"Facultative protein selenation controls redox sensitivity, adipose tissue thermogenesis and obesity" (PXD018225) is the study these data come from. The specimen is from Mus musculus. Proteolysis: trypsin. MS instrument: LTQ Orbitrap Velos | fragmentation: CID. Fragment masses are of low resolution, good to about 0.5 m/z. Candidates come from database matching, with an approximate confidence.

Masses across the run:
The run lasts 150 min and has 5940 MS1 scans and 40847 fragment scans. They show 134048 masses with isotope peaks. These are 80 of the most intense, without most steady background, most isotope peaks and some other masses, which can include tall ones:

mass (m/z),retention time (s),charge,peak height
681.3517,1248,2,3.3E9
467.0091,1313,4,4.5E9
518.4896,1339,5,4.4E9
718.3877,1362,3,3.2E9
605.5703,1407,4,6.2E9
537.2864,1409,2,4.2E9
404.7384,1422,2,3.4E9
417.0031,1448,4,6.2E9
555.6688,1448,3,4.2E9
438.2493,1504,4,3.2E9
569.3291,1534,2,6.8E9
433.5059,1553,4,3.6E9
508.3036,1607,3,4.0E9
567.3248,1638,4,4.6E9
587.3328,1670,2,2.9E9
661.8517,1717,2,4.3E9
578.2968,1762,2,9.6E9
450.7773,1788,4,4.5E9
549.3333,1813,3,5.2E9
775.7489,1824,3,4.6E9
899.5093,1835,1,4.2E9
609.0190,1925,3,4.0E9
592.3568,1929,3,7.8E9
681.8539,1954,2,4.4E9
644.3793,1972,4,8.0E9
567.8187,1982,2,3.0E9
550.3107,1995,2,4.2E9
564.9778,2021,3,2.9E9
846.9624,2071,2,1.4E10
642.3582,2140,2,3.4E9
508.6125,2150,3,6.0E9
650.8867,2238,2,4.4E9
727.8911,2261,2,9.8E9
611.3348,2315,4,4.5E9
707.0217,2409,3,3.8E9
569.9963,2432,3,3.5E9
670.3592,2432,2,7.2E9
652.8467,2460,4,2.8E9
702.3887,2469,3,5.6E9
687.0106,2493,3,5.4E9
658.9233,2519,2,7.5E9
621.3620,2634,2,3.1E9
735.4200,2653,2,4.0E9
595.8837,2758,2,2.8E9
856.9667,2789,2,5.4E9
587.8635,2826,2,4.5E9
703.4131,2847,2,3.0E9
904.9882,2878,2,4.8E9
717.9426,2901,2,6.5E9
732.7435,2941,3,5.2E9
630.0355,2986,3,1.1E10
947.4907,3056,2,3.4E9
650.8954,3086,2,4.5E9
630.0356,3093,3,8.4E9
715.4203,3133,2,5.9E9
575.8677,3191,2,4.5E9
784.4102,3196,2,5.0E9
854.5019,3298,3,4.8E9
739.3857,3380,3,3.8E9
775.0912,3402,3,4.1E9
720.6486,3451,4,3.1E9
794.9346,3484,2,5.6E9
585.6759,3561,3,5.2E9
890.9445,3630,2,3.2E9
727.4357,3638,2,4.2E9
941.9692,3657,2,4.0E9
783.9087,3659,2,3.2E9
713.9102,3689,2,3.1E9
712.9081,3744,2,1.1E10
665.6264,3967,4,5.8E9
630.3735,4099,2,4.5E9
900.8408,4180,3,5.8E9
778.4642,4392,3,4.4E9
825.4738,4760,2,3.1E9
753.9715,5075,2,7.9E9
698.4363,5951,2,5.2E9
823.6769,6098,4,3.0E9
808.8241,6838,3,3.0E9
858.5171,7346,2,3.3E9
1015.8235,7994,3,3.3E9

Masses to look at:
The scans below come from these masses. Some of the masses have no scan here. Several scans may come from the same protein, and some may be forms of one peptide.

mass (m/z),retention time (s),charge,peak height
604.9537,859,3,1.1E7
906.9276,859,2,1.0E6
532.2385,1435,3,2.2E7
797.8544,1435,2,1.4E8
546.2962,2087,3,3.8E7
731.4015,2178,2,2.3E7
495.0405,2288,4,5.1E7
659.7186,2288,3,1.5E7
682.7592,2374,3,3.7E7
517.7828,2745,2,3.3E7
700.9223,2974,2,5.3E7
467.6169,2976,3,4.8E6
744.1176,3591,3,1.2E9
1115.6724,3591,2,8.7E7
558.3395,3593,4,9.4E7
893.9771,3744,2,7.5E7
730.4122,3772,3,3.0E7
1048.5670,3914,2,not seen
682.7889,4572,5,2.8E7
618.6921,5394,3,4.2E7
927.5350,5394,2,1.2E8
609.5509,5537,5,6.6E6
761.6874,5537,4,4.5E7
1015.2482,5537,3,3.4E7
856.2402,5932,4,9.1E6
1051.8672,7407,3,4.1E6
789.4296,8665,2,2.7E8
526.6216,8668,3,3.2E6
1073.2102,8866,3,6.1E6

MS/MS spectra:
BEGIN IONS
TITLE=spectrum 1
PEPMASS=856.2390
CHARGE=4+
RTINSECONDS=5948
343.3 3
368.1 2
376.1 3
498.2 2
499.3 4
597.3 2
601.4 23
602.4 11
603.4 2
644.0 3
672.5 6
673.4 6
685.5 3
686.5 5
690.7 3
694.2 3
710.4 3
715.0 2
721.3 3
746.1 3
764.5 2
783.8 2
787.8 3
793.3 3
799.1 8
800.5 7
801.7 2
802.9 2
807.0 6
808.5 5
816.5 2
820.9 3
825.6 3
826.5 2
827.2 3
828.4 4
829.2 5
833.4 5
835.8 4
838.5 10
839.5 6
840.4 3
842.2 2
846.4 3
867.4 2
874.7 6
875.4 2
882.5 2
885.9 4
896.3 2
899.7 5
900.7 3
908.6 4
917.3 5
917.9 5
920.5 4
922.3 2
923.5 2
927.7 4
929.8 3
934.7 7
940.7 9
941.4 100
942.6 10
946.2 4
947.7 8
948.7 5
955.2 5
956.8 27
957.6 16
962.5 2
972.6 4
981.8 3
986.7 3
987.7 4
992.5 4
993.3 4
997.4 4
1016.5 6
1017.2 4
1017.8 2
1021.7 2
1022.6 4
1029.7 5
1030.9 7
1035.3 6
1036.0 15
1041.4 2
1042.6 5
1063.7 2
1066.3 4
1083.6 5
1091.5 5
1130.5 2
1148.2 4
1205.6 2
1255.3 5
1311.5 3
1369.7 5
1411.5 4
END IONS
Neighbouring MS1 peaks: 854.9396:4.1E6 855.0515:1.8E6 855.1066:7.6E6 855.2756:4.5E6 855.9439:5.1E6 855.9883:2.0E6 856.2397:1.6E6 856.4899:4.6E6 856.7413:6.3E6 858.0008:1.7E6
Peak labels: 601.4 y_4; 672.5 y_5; 800.5 y_6; 956.8 b_15^2+; 602.4 y_4 isotope; 801.7 y_6 isotope
Candidates, best first:
* (tmt)-GAK(tmt)GEVSAPDLEVSLPGVEVDIQAPGAK(tmt) isolated at M+1 | toss-up, 55%
Source protein: AHNAK nucleoprotein 2 (Ahnak2, A0A7N9VR94), if the peptide is right

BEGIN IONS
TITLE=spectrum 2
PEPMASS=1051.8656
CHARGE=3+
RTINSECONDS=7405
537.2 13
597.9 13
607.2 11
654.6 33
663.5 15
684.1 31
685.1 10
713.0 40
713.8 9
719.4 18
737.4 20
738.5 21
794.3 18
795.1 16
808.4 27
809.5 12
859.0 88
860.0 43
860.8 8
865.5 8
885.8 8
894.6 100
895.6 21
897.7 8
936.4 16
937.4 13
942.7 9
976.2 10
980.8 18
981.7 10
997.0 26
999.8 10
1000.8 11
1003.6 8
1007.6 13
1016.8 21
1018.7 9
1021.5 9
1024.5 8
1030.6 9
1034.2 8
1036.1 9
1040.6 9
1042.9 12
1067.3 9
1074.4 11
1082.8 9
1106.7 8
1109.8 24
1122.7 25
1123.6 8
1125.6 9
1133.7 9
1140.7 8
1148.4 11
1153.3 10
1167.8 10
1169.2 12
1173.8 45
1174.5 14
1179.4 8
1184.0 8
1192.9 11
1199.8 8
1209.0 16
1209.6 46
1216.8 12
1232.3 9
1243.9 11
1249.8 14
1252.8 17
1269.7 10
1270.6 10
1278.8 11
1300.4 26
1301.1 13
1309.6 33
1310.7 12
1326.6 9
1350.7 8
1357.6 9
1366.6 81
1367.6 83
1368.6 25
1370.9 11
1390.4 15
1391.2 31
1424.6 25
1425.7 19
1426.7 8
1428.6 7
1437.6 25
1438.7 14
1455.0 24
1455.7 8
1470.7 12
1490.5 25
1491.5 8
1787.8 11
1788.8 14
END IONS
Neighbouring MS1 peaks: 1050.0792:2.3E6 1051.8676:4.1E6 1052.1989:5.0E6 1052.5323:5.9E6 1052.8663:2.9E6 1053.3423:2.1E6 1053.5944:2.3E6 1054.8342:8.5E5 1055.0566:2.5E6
Peak labels: 537.2 y_4; 737.4 y_6; 808.4 y_7; 936.4 y_8; 1007.6 y_9; 1122.7 y_10; 1269.7 y_11; 1366.6 y_12; 684.1 y_12^2+; 1437.6 y_13; 865.5 y_15^2+; 1125.6 b_7; 663.5 b_9^2+; 1424.6 b_10; 713.0 b_10^2+; 794.3 b_11^2+; 859.0 b_12^2+; 1787.8 b_13; 894.6 b_13^2+; 1016.8 b_15^2+; 1074.4 b_16^2+; 1109.8 b_17^2+; 1173.8 b_18^2+; 1209.6 b_19^2+; 1252.8 b_20^2+; 1309.6 b_21^2+; 1391.2 b_22^2+; 1455.0 b_23^2+; 1490.5 b_24^2+; 719.4 y_13^2+ or y_6-H2O; 809.5 y_7 isotope; 1123.6 y_10 isotope; 1367.6 y_12 isotope; 1425.7 b_10 isotope; 1438.7 y_13 isotope; 1788.8 b_13 isotope
Candidates, best first:
* (tmt)-HVNLGFC(nem)SLVYEAPFDAQASLYQAR | near certain, 99%
Source protein: Mitochondrial import inner membrane translocase subunit Tim29 (Timm29, Q8BGX2)

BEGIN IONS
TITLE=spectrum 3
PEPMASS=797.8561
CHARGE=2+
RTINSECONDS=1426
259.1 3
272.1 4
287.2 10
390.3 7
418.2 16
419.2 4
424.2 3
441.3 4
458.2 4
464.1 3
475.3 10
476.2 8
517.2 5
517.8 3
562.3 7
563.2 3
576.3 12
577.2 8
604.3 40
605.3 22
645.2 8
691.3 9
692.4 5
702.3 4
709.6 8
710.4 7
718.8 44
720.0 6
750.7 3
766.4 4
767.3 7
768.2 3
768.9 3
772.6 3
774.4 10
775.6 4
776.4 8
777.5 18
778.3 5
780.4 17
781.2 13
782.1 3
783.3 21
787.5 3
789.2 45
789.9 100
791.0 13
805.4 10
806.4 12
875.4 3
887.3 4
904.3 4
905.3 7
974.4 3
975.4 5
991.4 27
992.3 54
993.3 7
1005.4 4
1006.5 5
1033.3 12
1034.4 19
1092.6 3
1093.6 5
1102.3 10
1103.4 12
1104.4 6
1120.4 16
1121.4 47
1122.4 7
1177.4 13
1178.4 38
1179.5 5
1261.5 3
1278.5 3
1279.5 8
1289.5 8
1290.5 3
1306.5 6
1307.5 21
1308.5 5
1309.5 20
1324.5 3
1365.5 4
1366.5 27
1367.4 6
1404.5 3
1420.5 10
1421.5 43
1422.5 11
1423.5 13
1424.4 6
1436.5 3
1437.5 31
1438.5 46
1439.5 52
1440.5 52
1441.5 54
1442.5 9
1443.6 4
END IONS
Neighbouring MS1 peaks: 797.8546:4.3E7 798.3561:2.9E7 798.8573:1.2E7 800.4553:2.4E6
Peak labels: 562.3 y_4; 904.3 y_6; 991.4 y_7; 1177.4 y_9; 287.2 b_1; 418.2 b_2; 604.3 b_4; 691.3 b_5; 805.4 b_6; 1033.3 b_7; 1306.5 b_9; 1420.5 b_10; 272.1 y_2-NH3; 887.3 y_6-NH3; 974.4 y_7-NH3; 1289.5 b_9-NH3; 259.1 a_1; 390.3 a_2; 576.3 a_4; 1005.4 a_7; 1278.5 a_9; 475.3 b_3 or y_3; 1102.3 b_8-H2O or y_8-H2O; 1103.4 b_8-NH3 or y_8-NH3; 1120.4 y_8 or b_8; 789.2 precursor-H2O^2+; 419.2 b_2 isotope; 563.2 y_4 isotope; 692.4 b_5 isotope
Candidates, best first:
* (tmt)-GMGESNC(nem)SWNR | near certain, 99%
Source protein: Arginine-hydroxylase NDUFAF5, mitochondrial (Ndufaf5, A2APY7)

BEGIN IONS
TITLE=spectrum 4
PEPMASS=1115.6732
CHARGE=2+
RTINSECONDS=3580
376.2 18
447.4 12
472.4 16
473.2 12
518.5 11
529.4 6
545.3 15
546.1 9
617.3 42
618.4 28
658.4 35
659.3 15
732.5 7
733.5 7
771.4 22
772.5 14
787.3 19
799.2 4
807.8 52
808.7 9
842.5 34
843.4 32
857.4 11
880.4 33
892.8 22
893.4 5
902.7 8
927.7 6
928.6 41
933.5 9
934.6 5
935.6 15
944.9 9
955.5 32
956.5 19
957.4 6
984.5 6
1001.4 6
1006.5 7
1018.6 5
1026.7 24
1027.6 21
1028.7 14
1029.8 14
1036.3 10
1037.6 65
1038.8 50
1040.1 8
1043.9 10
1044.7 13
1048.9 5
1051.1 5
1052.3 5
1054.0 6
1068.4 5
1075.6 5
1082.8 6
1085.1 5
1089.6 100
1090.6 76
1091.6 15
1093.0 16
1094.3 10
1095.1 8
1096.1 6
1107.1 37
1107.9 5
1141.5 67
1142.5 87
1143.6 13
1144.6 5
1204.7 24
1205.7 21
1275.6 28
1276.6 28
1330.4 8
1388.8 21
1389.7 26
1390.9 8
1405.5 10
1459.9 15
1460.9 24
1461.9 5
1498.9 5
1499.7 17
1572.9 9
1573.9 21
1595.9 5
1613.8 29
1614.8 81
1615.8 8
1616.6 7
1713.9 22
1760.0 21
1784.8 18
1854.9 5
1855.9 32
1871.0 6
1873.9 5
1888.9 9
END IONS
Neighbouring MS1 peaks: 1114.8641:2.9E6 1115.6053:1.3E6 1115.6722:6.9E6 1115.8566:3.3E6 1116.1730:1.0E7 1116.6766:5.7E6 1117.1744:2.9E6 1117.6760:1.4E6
Peak labels: 376.2 y_1; 447.4 y_2; 518.5 y_3; 617.3 y_4; 732.5 y_5; 1089.6 y_6; 1204.7 y_7; 1275.6 y_8; 1388.8 y_9; 1459.9 y_10; 1572.9 y_11; 787.3 y_11^2+; 880.4 y_13^2+; 472.4 b_2; 529.4 b_3; 658.4 b_4; 771.4 b_5; 842.5 b_6; 955.5 b_7; 1026.7 b_8; 1141.5 b_9; 1498.9 b_10; 1613.8 b_11; 1854.9 b_14; 1871.0 y_14-NH3; 935.6 y_14-H2O^2+; 1595.9 b_11-H2O; 659.3 b_4 isotope; 956.5 b_7 isotope; 1090.6 y_6 isotope; 1205.7 y_7 isotope
Candidates, best first:
* (tmt)-LEGELALADK(tmt)DVAAK(tmt) | near certain, 99%
Source protein: AHNAK nucleoprotein 2 (Ahnak2, A0A7N9VR94)

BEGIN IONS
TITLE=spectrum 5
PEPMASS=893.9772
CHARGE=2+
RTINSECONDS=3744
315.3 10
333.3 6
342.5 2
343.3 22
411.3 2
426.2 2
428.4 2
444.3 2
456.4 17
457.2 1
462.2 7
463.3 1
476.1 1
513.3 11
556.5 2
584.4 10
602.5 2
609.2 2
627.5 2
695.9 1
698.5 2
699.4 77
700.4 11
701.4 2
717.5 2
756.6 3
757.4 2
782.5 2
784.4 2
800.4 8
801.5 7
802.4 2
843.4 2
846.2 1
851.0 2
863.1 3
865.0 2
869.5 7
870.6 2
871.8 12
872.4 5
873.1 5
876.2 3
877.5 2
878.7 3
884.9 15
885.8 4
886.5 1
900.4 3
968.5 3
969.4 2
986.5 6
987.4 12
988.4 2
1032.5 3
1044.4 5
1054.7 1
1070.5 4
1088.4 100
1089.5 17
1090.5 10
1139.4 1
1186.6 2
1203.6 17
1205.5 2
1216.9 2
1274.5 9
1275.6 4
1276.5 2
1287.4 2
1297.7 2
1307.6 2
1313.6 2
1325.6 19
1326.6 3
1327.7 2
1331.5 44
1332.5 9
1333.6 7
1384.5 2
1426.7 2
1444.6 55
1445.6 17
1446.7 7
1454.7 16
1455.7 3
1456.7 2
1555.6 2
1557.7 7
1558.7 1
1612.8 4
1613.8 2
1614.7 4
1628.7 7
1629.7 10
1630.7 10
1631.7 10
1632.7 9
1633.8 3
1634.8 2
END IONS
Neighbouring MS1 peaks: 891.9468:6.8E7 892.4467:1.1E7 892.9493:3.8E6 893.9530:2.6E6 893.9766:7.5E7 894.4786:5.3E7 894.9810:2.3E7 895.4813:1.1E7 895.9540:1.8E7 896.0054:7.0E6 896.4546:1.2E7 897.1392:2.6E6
Peak labels: 333.3 y_3; 462.2 y_4; 900.4 y_8; 987.4 y_9; 1088.4 y_10; 1203.6 y_11; 602.5 y_11^2+; 1274.5 y_12; 1331.5 y_13; 1444.6 y_14; 343.3 b_1; 456.4 b_2; 513.3 b_3; 584.4 b_4; 699.4 b_5; 800.4 b_6; 986.5 b_8; 1325.6 b_11; 1454.7 b_12; 1555.6 b_13; 1612.8 b_14; 1070.5 y_10-H2O; 1186.6 y_11-NH3; 1313.6 y_13-H2O; 782.5 b_6-H2O; 869.5 b_7-H2O; 968.5 b_8-H2O; 315.3 a_1; 884.9 precursor-H2O^2+; 457.2 b_2 isotope; 463.3 y_4 isotope; 700.4 b_5 isotope; 870.6 b_7-H2O isotope; 988.4 y_9 isotope; 1089.5 y_10 isotope; 1275.6 y_12 isotope; 1326.6 b_11 isotope; 1332.5 y_13 isotope; 1445.6 y_14 isotope; 1455.7 b_12 isotope; 1613.8 b_14 isotope
Candidates, best first:
* (tmt)-ILGADTSVD(-h2o)LEETGR | toss-up, 45%
* (tmt)-ILGADTSVDLE(-h2o)ETGR | toss-up, 40%
The fragments leave the site open.
Source protein: ATP synthase F(1) complex subunit alpha, mitochondrial (Atp5f1a, Q03265)

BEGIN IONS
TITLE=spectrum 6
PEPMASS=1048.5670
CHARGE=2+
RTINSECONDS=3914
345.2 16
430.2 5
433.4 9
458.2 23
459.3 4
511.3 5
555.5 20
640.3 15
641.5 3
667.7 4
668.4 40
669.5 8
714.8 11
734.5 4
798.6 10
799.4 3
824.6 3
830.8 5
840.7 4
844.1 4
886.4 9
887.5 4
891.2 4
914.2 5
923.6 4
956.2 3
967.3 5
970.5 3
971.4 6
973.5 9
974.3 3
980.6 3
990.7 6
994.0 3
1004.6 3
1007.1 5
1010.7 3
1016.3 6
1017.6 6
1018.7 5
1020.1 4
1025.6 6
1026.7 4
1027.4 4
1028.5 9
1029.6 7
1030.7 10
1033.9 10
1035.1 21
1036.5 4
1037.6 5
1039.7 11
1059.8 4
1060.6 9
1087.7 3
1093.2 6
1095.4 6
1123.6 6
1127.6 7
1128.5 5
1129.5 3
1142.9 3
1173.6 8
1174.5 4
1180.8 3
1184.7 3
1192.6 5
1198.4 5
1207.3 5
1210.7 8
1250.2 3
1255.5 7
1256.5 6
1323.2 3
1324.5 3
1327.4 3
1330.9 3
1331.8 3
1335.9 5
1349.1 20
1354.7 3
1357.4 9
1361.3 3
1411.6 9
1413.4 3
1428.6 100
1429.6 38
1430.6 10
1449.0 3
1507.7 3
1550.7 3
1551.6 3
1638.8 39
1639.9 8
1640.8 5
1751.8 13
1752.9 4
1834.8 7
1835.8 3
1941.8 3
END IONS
Peak labels: 886.4 y_9; 973.5 y_10; 1060.6 y_11; 1173.6 y_12; 1428.6 y_15; 714.8 y_15^2+; 1638.8 y_17; 1751.8 y_18; 345.2 b_1; 458.2 b_2; 555.5 b_3; 668.4 b_4; 923.6 b_7; 1036.5 b_8; 1123.6 b_9; 1210.7 b_10; 1834.8 b_17; 1411.6 y_15-NH3; 1192.6 b_10-H2O; 430.2 a_2; 640.3 a_4; 1039.7 precursor-H2O^2+; 459.3 b_2 isotope; 669.5 b_4 isotope; 887.5 y_9 isotope; 974.3 y_10 isotope; 1174.5 y_12 isotope; 1429.6 y_15 isotope; 1639.9 y_17 isotope; 1752.9 y_18 isotope; 1835.8 b_17 isotope
Candidates, best first:
* (tmt)-DLPIPGTISSPGGGNLESR | near certain, 99%
Source protein: Snf2-related CREBBP activator protein (Srcap, A0A087WQ44)

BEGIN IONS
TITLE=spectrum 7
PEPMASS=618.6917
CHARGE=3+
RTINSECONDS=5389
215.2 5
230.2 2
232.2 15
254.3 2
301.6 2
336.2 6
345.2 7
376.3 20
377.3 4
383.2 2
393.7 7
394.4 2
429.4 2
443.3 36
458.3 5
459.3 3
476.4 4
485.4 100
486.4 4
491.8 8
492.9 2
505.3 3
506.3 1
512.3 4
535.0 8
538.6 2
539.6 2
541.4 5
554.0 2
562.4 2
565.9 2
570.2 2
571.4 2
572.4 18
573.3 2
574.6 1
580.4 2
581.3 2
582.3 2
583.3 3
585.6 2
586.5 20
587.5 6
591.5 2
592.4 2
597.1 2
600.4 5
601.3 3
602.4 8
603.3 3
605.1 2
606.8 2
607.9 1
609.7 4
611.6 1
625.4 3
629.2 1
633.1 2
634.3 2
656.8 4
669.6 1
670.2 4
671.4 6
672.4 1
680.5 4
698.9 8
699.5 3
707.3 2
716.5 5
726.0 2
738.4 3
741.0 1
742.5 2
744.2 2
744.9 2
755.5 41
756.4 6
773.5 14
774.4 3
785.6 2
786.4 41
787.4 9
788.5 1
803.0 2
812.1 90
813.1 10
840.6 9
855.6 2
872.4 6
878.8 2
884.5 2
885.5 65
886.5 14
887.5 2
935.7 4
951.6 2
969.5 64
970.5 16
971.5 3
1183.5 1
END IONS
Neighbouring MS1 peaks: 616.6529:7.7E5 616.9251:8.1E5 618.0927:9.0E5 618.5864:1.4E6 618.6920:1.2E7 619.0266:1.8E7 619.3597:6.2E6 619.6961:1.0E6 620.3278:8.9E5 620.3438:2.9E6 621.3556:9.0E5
Peak labels: 232.2 y_2; 345.2 y_3; 458.3 y_4; 716.5 y_6; 773.5 y_7; 872.4 y_8; 969.5 y_9; 485.4 y_9^2+; 535.0 y_10^2+; 592.4 y_11^2+; 572.4 b_4; 671.4 b_5; 786.4 b_6; 885.5 b_7; 443.3 b_7^2+; 491.8 b_8^2+; 541.4 b_9^2+; 755.5 b_13^2+; 812.1 b_14^2+; 840.6 b_15^2+; 573.3 b_4 isotope; 672.4 b_5 isotope; 774.4 y_7 isotope; 787.4 b_6 isotope; 886.5 b_7 isotope; 970.5 y_9 isotope
Candidates, best first:
* (tmt)-TGAIVDVPVGEELLGR | near certain, 99%
Source protein: ATP synthase F(1) complex subunit alpha, mitochondrial (Atp5f1a, Q03265)

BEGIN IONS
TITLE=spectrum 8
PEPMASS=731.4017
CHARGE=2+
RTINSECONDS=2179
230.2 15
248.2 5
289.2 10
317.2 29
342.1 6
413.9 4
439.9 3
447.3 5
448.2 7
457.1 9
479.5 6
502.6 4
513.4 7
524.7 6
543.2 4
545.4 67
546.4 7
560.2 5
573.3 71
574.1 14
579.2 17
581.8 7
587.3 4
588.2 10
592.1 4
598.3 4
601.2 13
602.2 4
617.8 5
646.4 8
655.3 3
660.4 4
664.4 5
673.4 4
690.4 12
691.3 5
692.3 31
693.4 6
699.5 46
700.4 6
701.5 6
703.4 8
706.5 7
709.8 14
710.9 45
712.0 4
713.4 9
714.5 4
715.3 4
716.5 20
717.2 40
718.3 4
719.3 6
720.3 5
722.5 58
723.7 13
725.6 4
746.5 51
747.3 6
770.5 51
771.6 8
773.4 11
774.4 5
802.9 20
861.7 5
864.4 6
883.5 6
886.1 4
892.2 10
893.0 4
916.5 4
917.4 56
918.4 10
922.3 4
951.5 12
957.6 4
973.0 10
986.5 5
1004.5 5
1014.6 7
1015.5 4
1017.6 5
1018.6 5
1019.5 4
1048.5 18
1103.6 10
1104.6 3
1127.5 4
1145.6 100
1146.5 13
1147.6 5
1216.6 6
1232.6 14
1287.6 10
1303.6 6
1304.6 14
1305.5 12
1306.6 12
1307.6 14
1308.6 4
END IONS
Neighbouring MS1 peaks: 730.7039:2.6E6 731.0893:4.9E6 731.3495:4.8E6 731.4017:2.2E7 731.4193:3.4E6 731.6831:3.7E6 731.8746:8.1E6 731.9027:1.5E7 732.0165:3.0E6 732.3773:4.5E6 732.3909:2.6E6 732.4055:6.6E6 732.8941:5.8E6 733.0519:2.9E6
Peak labels: 545.4 y_5; 660.4 y_6; 864.4 y_8; 951.5 y_9; 1048.5 y_10; 524.7 y_10^2+; 1145.6 y_11; 573.3 y_11^2+; 317.2 b_1; 598.3 b_4; 655.3 b_5; 917.4 b_7; 1004.5 b_8; 1103.6 b_9; 1216.6 b_10; 1287.6 b_11; 1127.5 y_11-H2O; 986.5 b_8-H2O; 289.2 a_1; 722.5 precursor-H2O^2+; 546.4 y_5 isotope; 918.4 b_7 isotope; 1104.6 b_9 isotope; 1146.5 y_11 isotope
Candidates, best first:
* (tmt)-SPPSGFDSVIAR | near certain, 98%
Source protein: Protein mono-ADP-ribosyltransferase PARP3 (Parp3, Q3ULW8)

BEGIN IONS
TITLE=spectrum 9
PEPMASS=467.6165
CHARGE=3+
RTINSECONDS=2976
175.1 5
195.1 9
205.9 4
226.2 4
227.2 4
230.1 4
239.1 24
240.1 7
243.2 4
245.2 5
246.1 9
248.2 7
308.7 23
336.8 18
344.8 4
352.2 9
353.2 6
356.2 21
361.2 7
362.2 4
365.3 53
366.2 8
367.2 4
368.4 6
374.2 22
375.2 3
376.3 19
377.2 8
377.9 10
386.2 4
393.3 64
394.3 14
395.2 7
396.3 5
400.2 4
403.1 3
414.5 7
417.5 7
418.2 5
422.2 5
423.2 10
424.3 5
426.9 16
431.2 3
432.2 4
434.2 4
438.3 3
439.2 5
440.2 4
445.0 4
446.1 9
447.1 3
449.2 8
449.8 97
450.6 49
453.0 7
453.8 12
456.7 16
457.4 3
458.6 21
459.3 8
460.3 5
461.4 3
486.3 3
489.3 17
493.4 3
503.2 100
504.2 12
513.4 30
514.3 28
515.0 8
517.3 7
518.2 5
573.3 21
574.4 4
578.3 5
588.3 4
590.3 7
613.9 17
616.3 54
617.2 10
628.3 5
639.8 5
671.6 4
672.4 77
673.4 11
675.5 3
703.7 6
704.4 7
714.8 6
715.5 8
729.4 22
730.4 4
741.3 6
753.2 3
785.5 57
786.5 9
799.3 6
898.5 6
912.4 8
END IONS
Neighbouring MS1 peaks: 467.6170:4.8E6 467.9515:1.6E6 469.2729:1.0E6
Peak labels: 175.1 y_1; 246.1 y_2; 374.2 y_3; 503.2 y_4; 616.3 y_5; 308.7 y_5^2+; 729.4 y_6; 365.3 y_6^2+; 573.3 b_3; 672.4 b_4; 785.5 b_5; 393.3 b_5^2+; 898.5 b_6; 449.8 b_6^2+; 613.9 b_9^2+; 356.2 y_3-H2O or y_6-H2O^2+; 375.2 y_3 isotope; 504.2 y_4 isotope; 574.4 b_3 isotope; 617.2 y_5 isotope; 673.4 b_4 isotope; 730.4 y_6 isotope; 786.5 b_5 isotope
Candidates, best first:
* (tmt)-TELVLLEQAR | near certain, 99%
Source protein: AHNAK nucleoprotein 2 (Ahnak2, A0A7N9VR94)

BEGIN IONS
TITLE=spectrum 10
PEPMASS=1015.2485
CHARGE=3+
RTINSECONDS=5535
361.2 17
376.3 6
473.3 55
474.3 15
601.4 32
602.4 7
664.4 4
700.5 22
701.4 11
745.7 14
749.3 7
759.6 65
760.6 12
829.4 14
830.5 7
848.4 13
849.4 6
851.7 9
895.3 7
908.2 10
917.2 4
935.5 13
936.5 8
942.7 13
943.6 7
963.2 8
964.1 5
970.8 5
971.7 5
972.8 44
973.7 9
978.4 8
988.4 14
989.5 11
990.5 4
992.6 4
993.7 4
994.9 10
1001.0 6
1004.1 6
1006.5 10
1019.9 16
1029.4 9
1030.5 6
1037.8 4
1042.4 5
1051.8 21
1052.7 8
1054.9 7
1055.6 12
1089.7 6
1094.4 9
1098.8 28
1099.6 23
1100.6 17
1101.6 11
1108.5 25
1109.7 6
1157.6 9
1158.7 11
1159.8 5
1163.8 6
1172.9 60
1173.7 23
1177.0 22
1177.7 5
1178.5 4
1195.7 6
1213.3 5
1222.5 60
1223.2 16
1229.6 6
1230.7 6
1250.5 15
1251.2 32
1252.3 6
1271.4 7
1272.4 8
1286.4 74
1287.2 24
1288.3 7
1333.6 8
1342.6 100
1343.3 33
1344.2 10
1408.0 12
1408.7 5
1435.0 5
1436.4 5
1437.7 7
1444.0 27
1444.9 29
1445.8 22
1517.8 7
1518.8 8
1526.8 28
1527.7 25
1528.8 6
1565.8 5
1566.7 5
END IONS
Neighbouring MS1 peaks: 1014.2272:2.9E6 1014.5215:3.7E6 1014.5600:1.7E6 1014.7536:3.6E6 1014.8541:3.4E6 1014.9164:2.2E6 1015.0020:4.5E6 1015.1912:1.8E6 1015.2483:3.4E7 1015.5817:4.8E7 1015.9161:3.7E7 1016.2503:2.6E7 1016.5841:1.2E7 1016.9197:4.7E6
Peak labels: 376.3 y_1; 473.3 y_2; 601.4 y_4; 700.5 y_5; 829.4 y_6; 1229.6 y_10; 1526.8 y_13; 1019.9 y_16^2+; 1055.6 y_17^2+; 1098.8 y_18^2+; 1177.0 y_20^2+; 361.2 b_1; 749.3 b_5; 848.4 b_6; 935.5 b_7; 1006.5 b_8; 1517.8 b_11; 759.6 b_11^2+; 851.7 b_13^2+; 908.2 b_14^2+; 972.8 b_15^2+; 1051.8 b_17^2+; 1108.5 b_18^2+; 1172.9 b_19^2+; 1222.5 b_20^2+; 1286.4 b_22^2+; 1089.7 y_18-H2O^2+; 664.4 a_4; 942.7 y_14^2+ or y_7; 1250.5 y_21^2+ or b_21^2+; 1342.6 y_23^2+ or y_11; 474.3 y_2 isotope; 602.4 y_4 isotope; 701.4 y_5 isotope; 849.4 b_6 isotope; 936.5 b_7 isotope; 1230.7 y_10 isotope; 1518.8 b_11 isotope; 1527.7 y_13 isotope
Candidates, best first:
* (tmt)-MPSFGVSAPGK(tmt)PSLEASLEVGAPK(tmt) | near certain, 99%
Source protein: AHNAK nucleoprotein 2 (Ahnak2, A0A7N9VR94)

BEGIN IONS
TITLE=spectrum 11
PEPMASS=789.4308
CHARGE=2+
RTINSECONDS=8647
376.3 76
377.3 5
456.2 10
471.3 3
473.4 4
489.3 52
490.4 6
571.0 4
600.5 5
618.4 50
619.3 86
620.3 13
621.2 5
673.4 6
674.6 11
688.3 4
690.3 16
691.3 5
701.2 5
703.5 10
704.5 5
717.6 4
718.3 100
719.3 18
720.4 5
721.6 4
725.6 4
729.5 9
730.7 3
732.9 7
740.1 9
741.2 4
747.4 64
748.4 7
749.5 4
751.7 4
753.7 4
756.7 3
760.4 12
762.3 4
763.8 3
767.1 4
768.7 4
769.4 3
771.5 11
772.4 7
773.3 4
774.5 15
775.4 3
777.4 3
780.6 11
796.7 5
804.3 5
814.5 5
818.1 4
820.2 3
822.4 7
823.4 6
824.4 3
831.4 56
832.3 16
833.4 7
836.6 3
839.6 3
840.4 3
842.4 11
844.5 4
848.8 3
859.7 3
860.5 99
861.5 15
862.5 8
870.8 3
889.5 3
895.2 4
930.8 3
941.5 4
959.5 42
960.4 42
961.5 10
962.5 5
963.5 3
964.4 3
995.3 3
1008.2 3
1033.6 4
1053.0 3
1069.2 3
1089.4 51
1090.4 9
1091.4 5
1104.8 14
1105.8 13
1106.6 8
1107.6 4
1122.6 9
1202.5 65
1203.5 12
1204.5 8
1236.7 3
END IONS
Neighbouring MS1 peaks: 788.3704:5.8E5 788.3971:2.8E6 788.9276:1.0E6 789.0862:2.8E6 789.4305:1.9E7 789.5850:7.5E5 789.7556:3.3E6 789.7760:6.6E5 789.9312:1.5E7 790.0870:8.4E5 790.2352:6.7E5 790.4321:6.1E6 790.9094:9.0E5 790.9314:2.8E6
Peak labels: 376.3 y_1; 489.3 y_2; 618.4 y_3; 747.4 y_4; 860.5 y_5; 959.5 y_6; 1122.6 y_7; 1236.7 y_8; 456.2 b_3; 619.3 b_4; 718.3 b_5; 831.4 b_6; 1089.4 b_8; 1202.5 b_9; 729.5 y_4-H2O; 842.4 y_5-H2O; 941.5 y_6-H2O; 690.3 a_5; 780.6 precursor-H2O^2+; 377.3 y_1 isotope; 490.4 y_2 isotope; 620.3 b_4 isotope; 719.3 b_5 isotope; 748.4 y_4 isotope; 832.3 b_6 isotope; 861.5 y_5 isotope; 1090.4 b_8 isotope; 1203.5 b_9 isotope
Candidates, best first:
* C(nem)LNYVLEELK(tmt) | near certain, 99%
Source protein: Proline dehydrogenase 1, mitochondrial (Prodh, Q9WU79)

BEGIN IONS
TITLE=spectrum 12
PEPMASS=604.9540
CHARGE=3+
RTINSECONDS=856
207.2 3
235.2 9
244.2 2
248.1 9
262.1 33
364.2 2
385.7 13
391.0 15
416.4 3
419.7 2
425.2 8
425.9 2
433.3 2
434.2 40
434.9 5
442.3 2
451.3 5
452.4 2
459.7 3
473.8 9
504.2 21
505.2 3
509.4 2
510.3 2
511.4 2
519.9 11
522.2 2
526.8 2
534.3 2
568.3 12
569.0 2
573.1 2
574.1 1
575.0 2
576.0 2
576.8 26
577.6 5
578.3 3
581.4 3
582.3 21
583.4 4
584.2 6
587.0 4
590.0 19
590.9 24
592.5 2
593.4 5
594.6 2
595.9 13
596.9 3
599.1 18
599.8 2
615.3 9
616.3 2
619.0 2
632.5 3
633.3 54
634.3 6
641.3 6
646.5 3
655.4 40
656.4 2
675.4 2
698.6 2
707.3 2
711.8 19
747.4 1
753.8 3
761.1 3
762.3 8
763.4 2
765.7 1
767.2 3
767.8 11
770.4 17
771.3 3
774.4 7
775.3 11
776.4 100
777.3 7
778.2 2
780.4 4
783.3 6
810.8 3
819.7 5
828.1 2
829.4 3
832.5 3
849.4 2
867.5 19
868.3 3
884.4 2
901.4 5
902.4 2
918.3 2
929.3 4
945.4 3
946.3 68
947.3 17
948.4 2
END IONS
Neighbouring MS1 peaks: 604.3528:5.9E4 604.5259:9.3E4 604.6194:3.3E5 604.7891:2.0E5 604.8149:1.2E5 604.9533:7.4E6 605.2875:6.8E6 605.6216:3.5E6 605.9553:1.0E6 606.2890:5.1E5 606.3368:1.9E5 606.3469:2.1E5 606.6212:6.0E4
Peak labels: 262.1 y_2; 504.2 y_4; 633.3 y_5; 770.4 y_6; 385.7 y_6^2+; 867.5 y_7; 434.2 y_7^2+; 519.9 y_9^2+; 584.2 y_10^2+; 775.3 b_4; 832.5 b_5; 946.3 b_6; 473.8 b_6^2+; 522.2 b_7^2+; 590.9 b_8^2+; 655.4 b_9^2+; 711.8 b_10^2+; 776.4 b_11^2+; 615.3 y_5-H2O; 425.2 y_7-H2O^2+; 767.8 b_11-NH3^2+ or b_11-H2O^2+; 599.1 precursor-H2O^3+; 505.2 y_4 isotope; 634.3 y_5 isotope; 771.3 y_6 isotope; 868.3 y_7 isotope; 947.3 b_6 isotope
Candidates, best first:
* (tmt)-C(nem)TSEGNPHELESR | near certain, 99%
Source protein: Striatin-4 (Strn4, P58404)

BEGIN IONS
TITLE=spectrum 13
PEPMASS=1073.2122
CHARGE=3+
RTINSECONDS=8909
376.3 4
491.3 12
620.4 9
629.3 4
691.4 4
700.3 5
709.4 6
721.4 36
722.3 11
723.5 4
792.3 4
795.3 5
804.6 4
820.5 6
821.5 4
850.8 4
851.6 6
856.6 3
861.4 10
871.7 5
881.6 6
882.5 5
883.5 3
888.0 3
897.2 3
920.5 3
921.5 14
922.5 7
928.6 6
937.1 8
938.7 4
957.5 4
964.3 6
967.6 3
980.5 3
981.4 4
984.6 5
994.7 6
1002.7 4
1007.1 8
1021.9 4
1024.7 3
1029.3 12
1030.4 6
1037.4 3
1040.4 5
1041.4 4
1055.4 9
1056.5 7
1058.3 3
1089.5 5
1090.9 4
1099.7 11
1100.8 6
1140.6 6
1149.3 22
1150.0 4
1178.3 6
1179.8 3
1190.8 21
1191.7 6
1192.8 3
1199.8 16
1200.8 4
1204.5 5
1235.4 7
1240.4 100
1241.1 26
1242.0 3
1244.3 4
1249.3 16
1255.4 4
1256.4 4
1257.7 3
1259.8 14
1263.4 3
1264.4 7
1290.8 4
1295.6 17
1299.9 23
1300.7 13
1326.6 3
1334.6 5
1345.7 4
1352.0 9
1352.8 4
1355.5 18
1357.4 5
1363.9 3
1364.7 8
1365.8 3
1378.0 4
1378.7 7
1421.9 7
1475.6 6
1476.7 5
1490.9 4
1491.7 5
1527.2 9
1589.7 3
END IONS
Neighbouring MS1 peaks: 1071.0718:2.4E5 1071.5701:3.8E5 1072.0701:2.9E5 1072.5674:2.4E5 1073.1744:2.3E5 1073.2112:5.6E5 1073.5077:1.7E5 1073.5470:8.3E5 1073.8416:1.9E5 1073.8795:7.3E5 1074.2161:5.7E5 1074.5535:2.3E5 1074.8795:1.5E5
Peak labels: 376.3 y_1; 491.3 y_2; 620.4 y_3; 721.4 y_4; 820.5 y_5; 921.5 y_6; 1259.8 y_19^2+; 1295.6 y_20^2+; 1352.0 y_21^2+; 629.3 b_6; 700.3 b_7; 1204.5 b_10; 1475.6 b_13; 1099.7 b_19^2+; 1149.3 b_20^2+; 1199.8 b_21^2+; 1249.3 b_22^2+; 1299.9 b_23^2+; 1421.9 b_25^2+; 1190.8 b_21-H2O^2+; 1240.4 b_22-H2O^2+; 722.3 y_4 isotope; 922.5 y_6 isotope; 1476.7 b_13 isotope
Candidates, best first:
* (ac)-ASVSELAC(nem)IYSALILHDDEVTVTEDK(tmt) | near certain, 99%
Source protein: Large ribosomal subunit protein P1 (Rplp1, P47955)

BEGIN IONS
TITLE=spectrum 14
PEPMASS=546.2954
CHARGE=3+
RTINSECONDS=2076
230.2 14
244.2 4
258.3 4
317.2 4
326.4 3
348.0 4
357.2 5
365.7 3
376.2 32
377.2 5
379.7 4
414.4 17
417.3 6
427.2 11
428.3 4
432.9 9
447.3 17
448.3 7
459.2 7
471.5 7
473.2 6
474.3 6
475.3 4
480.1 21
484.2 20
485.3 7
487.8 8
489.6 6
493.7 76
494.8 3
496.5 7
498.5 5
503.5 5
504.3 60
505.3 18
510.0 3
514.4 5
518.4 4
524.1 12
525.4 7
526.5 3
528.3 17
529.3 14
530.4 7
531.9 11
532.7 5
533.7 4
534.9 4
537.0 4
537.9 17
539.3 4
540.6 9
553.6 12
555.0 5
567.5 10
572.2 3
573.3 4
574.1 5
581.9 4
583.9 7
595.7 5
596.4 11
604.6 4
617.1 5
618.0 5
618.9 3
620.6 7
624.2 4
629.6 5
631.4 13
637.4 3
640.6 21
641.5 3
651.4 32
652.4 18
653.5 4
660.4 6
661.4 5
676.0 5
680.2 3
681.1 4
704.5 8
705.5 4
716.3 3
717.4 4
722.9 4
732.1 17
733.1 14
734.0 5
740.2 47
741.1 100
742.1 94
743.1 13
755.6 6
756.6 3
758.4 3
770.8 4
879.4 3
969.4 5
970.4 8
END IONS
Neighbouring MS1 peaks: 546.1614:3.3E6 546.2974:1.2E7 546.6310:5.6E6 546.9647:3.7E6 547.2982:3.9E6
Peak labels: 376.2 y_1; 447.3 y_2; 504.3 y_3; 651.4 y_4; 879.4 y_5; 572.2 b_3; 758.4 b_4; 493.7 b_5^2+; 567.5 b_6^2+; 631.4 b_8^2+; 540.6 precursor-H2O^3+; 377.2 y_1 isotope; 448.3 y_2 isotope; 505.3 y_3 isotope; 652.4 y_4 isotope
Candidates, best first:
* (tmt)-REGWC(nem)FGAK(tmt) | near certain, 99%
Source protein: Proline dehydrogenase 1, mitochondrial (Prodh, Q9WU79)

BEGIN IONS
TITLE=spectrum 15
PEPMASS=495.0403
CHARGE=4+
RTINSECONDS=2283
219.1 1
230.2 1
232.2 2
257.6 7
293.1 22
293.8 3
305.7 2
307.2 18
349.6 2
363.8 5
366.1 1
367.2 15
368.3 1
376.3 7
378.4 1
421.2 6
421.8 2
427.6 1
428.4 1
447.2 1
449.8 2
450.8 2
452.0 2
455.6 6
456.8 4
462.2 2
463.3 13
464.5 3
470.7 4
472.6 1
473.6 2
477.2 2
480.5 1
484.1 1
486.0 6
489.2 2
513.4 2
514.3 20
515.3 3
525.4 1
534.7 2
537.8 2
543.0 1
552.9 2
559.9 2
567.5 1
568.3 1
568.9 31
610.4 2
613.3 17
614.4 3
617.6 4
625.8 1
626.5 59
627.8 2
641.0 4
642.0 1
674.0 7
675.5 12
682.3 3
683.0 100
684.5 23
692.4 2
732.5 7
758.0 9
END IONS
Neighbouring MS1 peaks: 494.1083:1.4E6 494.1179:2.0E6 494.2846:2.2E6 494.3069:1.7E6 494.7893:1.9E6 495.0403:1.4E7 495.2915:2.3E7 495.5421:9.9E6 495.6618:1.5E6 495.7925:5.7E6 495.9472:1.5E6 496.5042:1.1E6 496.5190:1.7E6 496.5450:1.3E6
Peak labels: 376.3 y_1; 463.3 y_2; 568.9 y_8^2+; 626.5 y_9^2+; 683.0 y_10^2+; 732.5 y_11^2+; 367.2 b_1; 514.3 b_2; 257.6 b_2^2+; 613.3 b_3; 307.2 b_3^2+; 363.8 b_4^2+; 421.2 b_5^2+; 641.0 b_9^2+; 684.5 b_10^2+; 758.0 b_11^2+; 675.5 b_10-H2O^2+; 368.3 b_1 isotope; 464.5 y_2 isotope; 515.3 b_2 isotope; 614.4 b_3 isotope
Candidates, best first:
* (tmt)-HFVIDSRPVSFSK(tmt) | near certain, 99%
Source protein: Laminin subunit alpha-4 (Lama4, P97927)

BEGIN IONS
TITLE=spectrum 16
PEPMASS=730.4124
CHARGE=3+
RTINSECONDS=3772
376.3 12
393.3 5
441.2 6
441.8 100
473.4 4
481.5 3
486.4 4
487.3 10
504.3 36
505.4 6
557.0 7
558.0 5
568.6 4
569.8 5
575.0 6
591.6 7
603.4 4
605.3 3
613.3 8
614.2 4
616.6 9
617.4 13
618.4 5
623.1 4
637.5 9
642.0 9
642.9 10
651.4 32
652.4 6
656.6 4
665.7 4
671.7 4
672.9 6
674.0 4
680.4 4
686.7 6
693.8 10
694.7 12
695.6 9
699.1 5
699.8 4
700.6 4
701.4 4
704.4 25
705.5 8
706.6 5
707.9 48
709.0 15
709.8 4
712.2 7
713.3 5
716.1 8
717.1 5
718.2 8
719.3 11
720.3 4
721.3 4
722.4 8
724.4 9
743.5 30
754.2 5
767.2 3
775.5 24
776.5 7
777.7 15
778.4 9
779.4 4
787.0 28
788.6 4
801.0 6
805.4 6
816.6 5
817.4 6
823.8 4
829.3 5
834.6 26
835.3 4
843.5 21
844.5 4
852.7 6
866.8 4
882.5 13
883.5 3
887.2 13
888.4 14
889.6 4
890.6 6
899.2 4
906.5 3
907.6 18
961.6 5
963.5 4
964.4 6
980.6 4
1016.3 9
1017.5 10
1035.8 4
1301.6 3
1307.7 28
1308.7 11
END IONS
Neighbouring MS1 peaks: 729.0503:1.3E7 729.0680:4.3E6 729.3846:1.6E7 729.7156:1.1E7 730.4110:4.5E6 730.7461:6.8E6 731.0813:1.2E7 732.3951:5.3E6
Peak labels: 376.3 y_1; 504.3 y_2; 617.4 y_3; 704.4 y_4; 775.5 y_5; 888.4 y_6; 1307.7 y_10; 882.5 b_5; 441.8 b_5^2+; 1301.6 b_9; 651.4 b_9^2+; 707.9 b_10^2+; 743.5 b_11^2+; 787.0 b_12^2+; 843.5 b_13^2+; 907.6 b_14^2+; 487.3 y_2-NH3; 834.6 b_13-H2O^2+; 778.4 b_12-NH3^2+ or b_12-H2O^2+; 724.4 precursor-H2O^3+; 505.4 y_2 isotope; 618.4 y_3 isotope; 705.5 y_4 isotope; 883.5 b_5 isotope; 889.6 y_6 isotope; 1308.7 y_10 isotope
Candidates, best first:
* (tmt)-RAYFN(deam)GQSFIASIQK(tmt) | very likely, 95%
Source protein: Laminin subunit alpha-4 (Lama4, P97927)

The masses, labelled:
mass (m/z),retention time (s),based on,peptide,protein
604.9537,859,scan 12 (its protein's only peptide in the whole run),(tmt)-C(nem)TSEGNPHELESR,Strn4 (rests on one peptide)
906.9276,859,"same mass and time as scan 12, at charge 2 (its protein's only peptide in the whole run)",(tmt)-C(nem)TSEGNPHELESR,Strn4 (rests on one peptide)
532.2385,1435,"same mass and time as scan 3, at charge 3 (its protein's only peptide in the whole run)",(tmt)-GMGESNC(nem)SWNR,Ndufaf5 (rests on one peptide)
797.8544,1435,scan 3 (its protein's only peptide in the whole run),(tmt)-GMGESNC(nem)SWNR,Ndufaf5 (rests on one peptide)
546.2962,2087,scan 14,(tmt)-REGWC(nem)FGAK(tmt),Prodh
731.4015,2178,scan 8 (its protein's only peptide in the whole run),(tmt)-SPPSGFDSVIAR,Parp3 (rests on one peptide)
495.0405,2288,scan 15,(tmt)-HFVIDSRPVSFSK(tmt),Lama4
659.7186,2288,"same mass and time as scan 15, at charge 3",(tmt)-HFVIDSRPVSFSK(tmt),Lama4
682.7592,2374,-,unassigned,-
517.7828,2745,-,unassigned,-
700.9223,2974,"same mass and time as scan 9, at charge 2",(tmt)-TELVLLEQAR,Ahnak2
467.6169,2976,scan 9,(tmt)-TELVLLEQAR,Ahnak2
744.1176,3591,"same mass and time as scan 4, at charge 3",(tmt)-LEGELALADK(tmt)DVAAK(tmt),Ahnak2
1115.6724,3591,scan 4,(tmt)-LEGELALADK(tmt)DVAAK(tmt),Ahnak2
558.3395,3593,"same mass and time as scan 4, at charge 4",(tmt)-LEGELALADK(tmt)DVAAK(tmt),Ahnak2
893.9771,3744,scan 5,(tmt)-ILGADTSVD(-h2o)LEETGR (site uncertain),Atp5f1a
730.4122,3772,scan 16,(tmt)-RAYFN(deam)GQSFIASIQK(tmt),Lama4
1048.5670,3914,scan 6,(tmt)-DLPIPGTISSPGGGNLESR,Srcap
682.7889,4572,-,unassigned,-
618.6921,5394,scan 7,(tmt)-TGAIVDVPVGEELLGR,Atp5f1a
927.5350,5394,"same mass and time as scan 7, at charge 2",(tmt)-TGAIVDVPVGEELLGR,Atp5f1a
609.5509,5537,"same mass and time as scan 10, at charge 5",(tmt)-MPSFGVSAPGK(tmt)PSLEASLEVGAPK(tmt),Ahnak2
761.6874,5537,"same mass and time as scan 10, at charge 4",(tmt)-MPSFGVSAPGK(tmt)PSLEASLEVGAPK(tmt),Ahnak2
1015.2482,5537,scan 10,(tmt)-MPSFGVSAPGK(tmt)PSLEASLEVGAPK(tmt),Ahnak2
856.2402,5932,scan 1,(tmt)-GAK(tmt)GEVSAPDLEVSLPGVEVDIQAPGAK(tmt) isolated at M+1 (uncertain),"Ahnak2, if the peptide is right"
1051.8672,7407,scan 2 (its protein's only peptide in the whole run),(tmt)-HVNLGFC(nem)SLVYEAPFDAQASLYQAR,Timm29 (rests on one peptide)
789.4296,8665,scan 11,C(nem)LNYVLEELK(tmt),Prodh
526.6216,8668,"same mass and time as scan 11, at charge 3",C(nem)LNYVLEELK(tmt),Prodh
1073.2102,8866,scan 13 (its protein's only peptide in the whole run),(ac)-ASVSELAC(nem)IYSALILHDDEVTVTEDK(tmt),Rplp1 (rests on one peptide)

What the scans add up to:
- Scans 4, 9 and 10: 3 peptides of AHNAK nucleoprotein 2 (Ahnak2, A0A7N9VR94). These scans cover residues 501-524, 649-663 and 3479-3488 of its 3501 residues. Scan 1 may belong here too.
- Scans 5 and 7: 2 peptides of ATP synthase F(1) complex subunit alpha, mitochondrial (Atp5f1a, Q03265). These scans cover residues 59-73 and 134-149 of its 553 residues.
- Scans 11 and 14: 2 peptides of Proline dehydrogenase 1, mitochondrial (Prodh, Q9WU79). These scans cover residues 431-439 and 476-485 of its 599 residues.
- Scans 15 and 16: 2 peptides of Laminin subunit alpha-4 (Lama4, P97927). These scans cover residues 1231-1245 and 1788-1800 of its 1816 residues.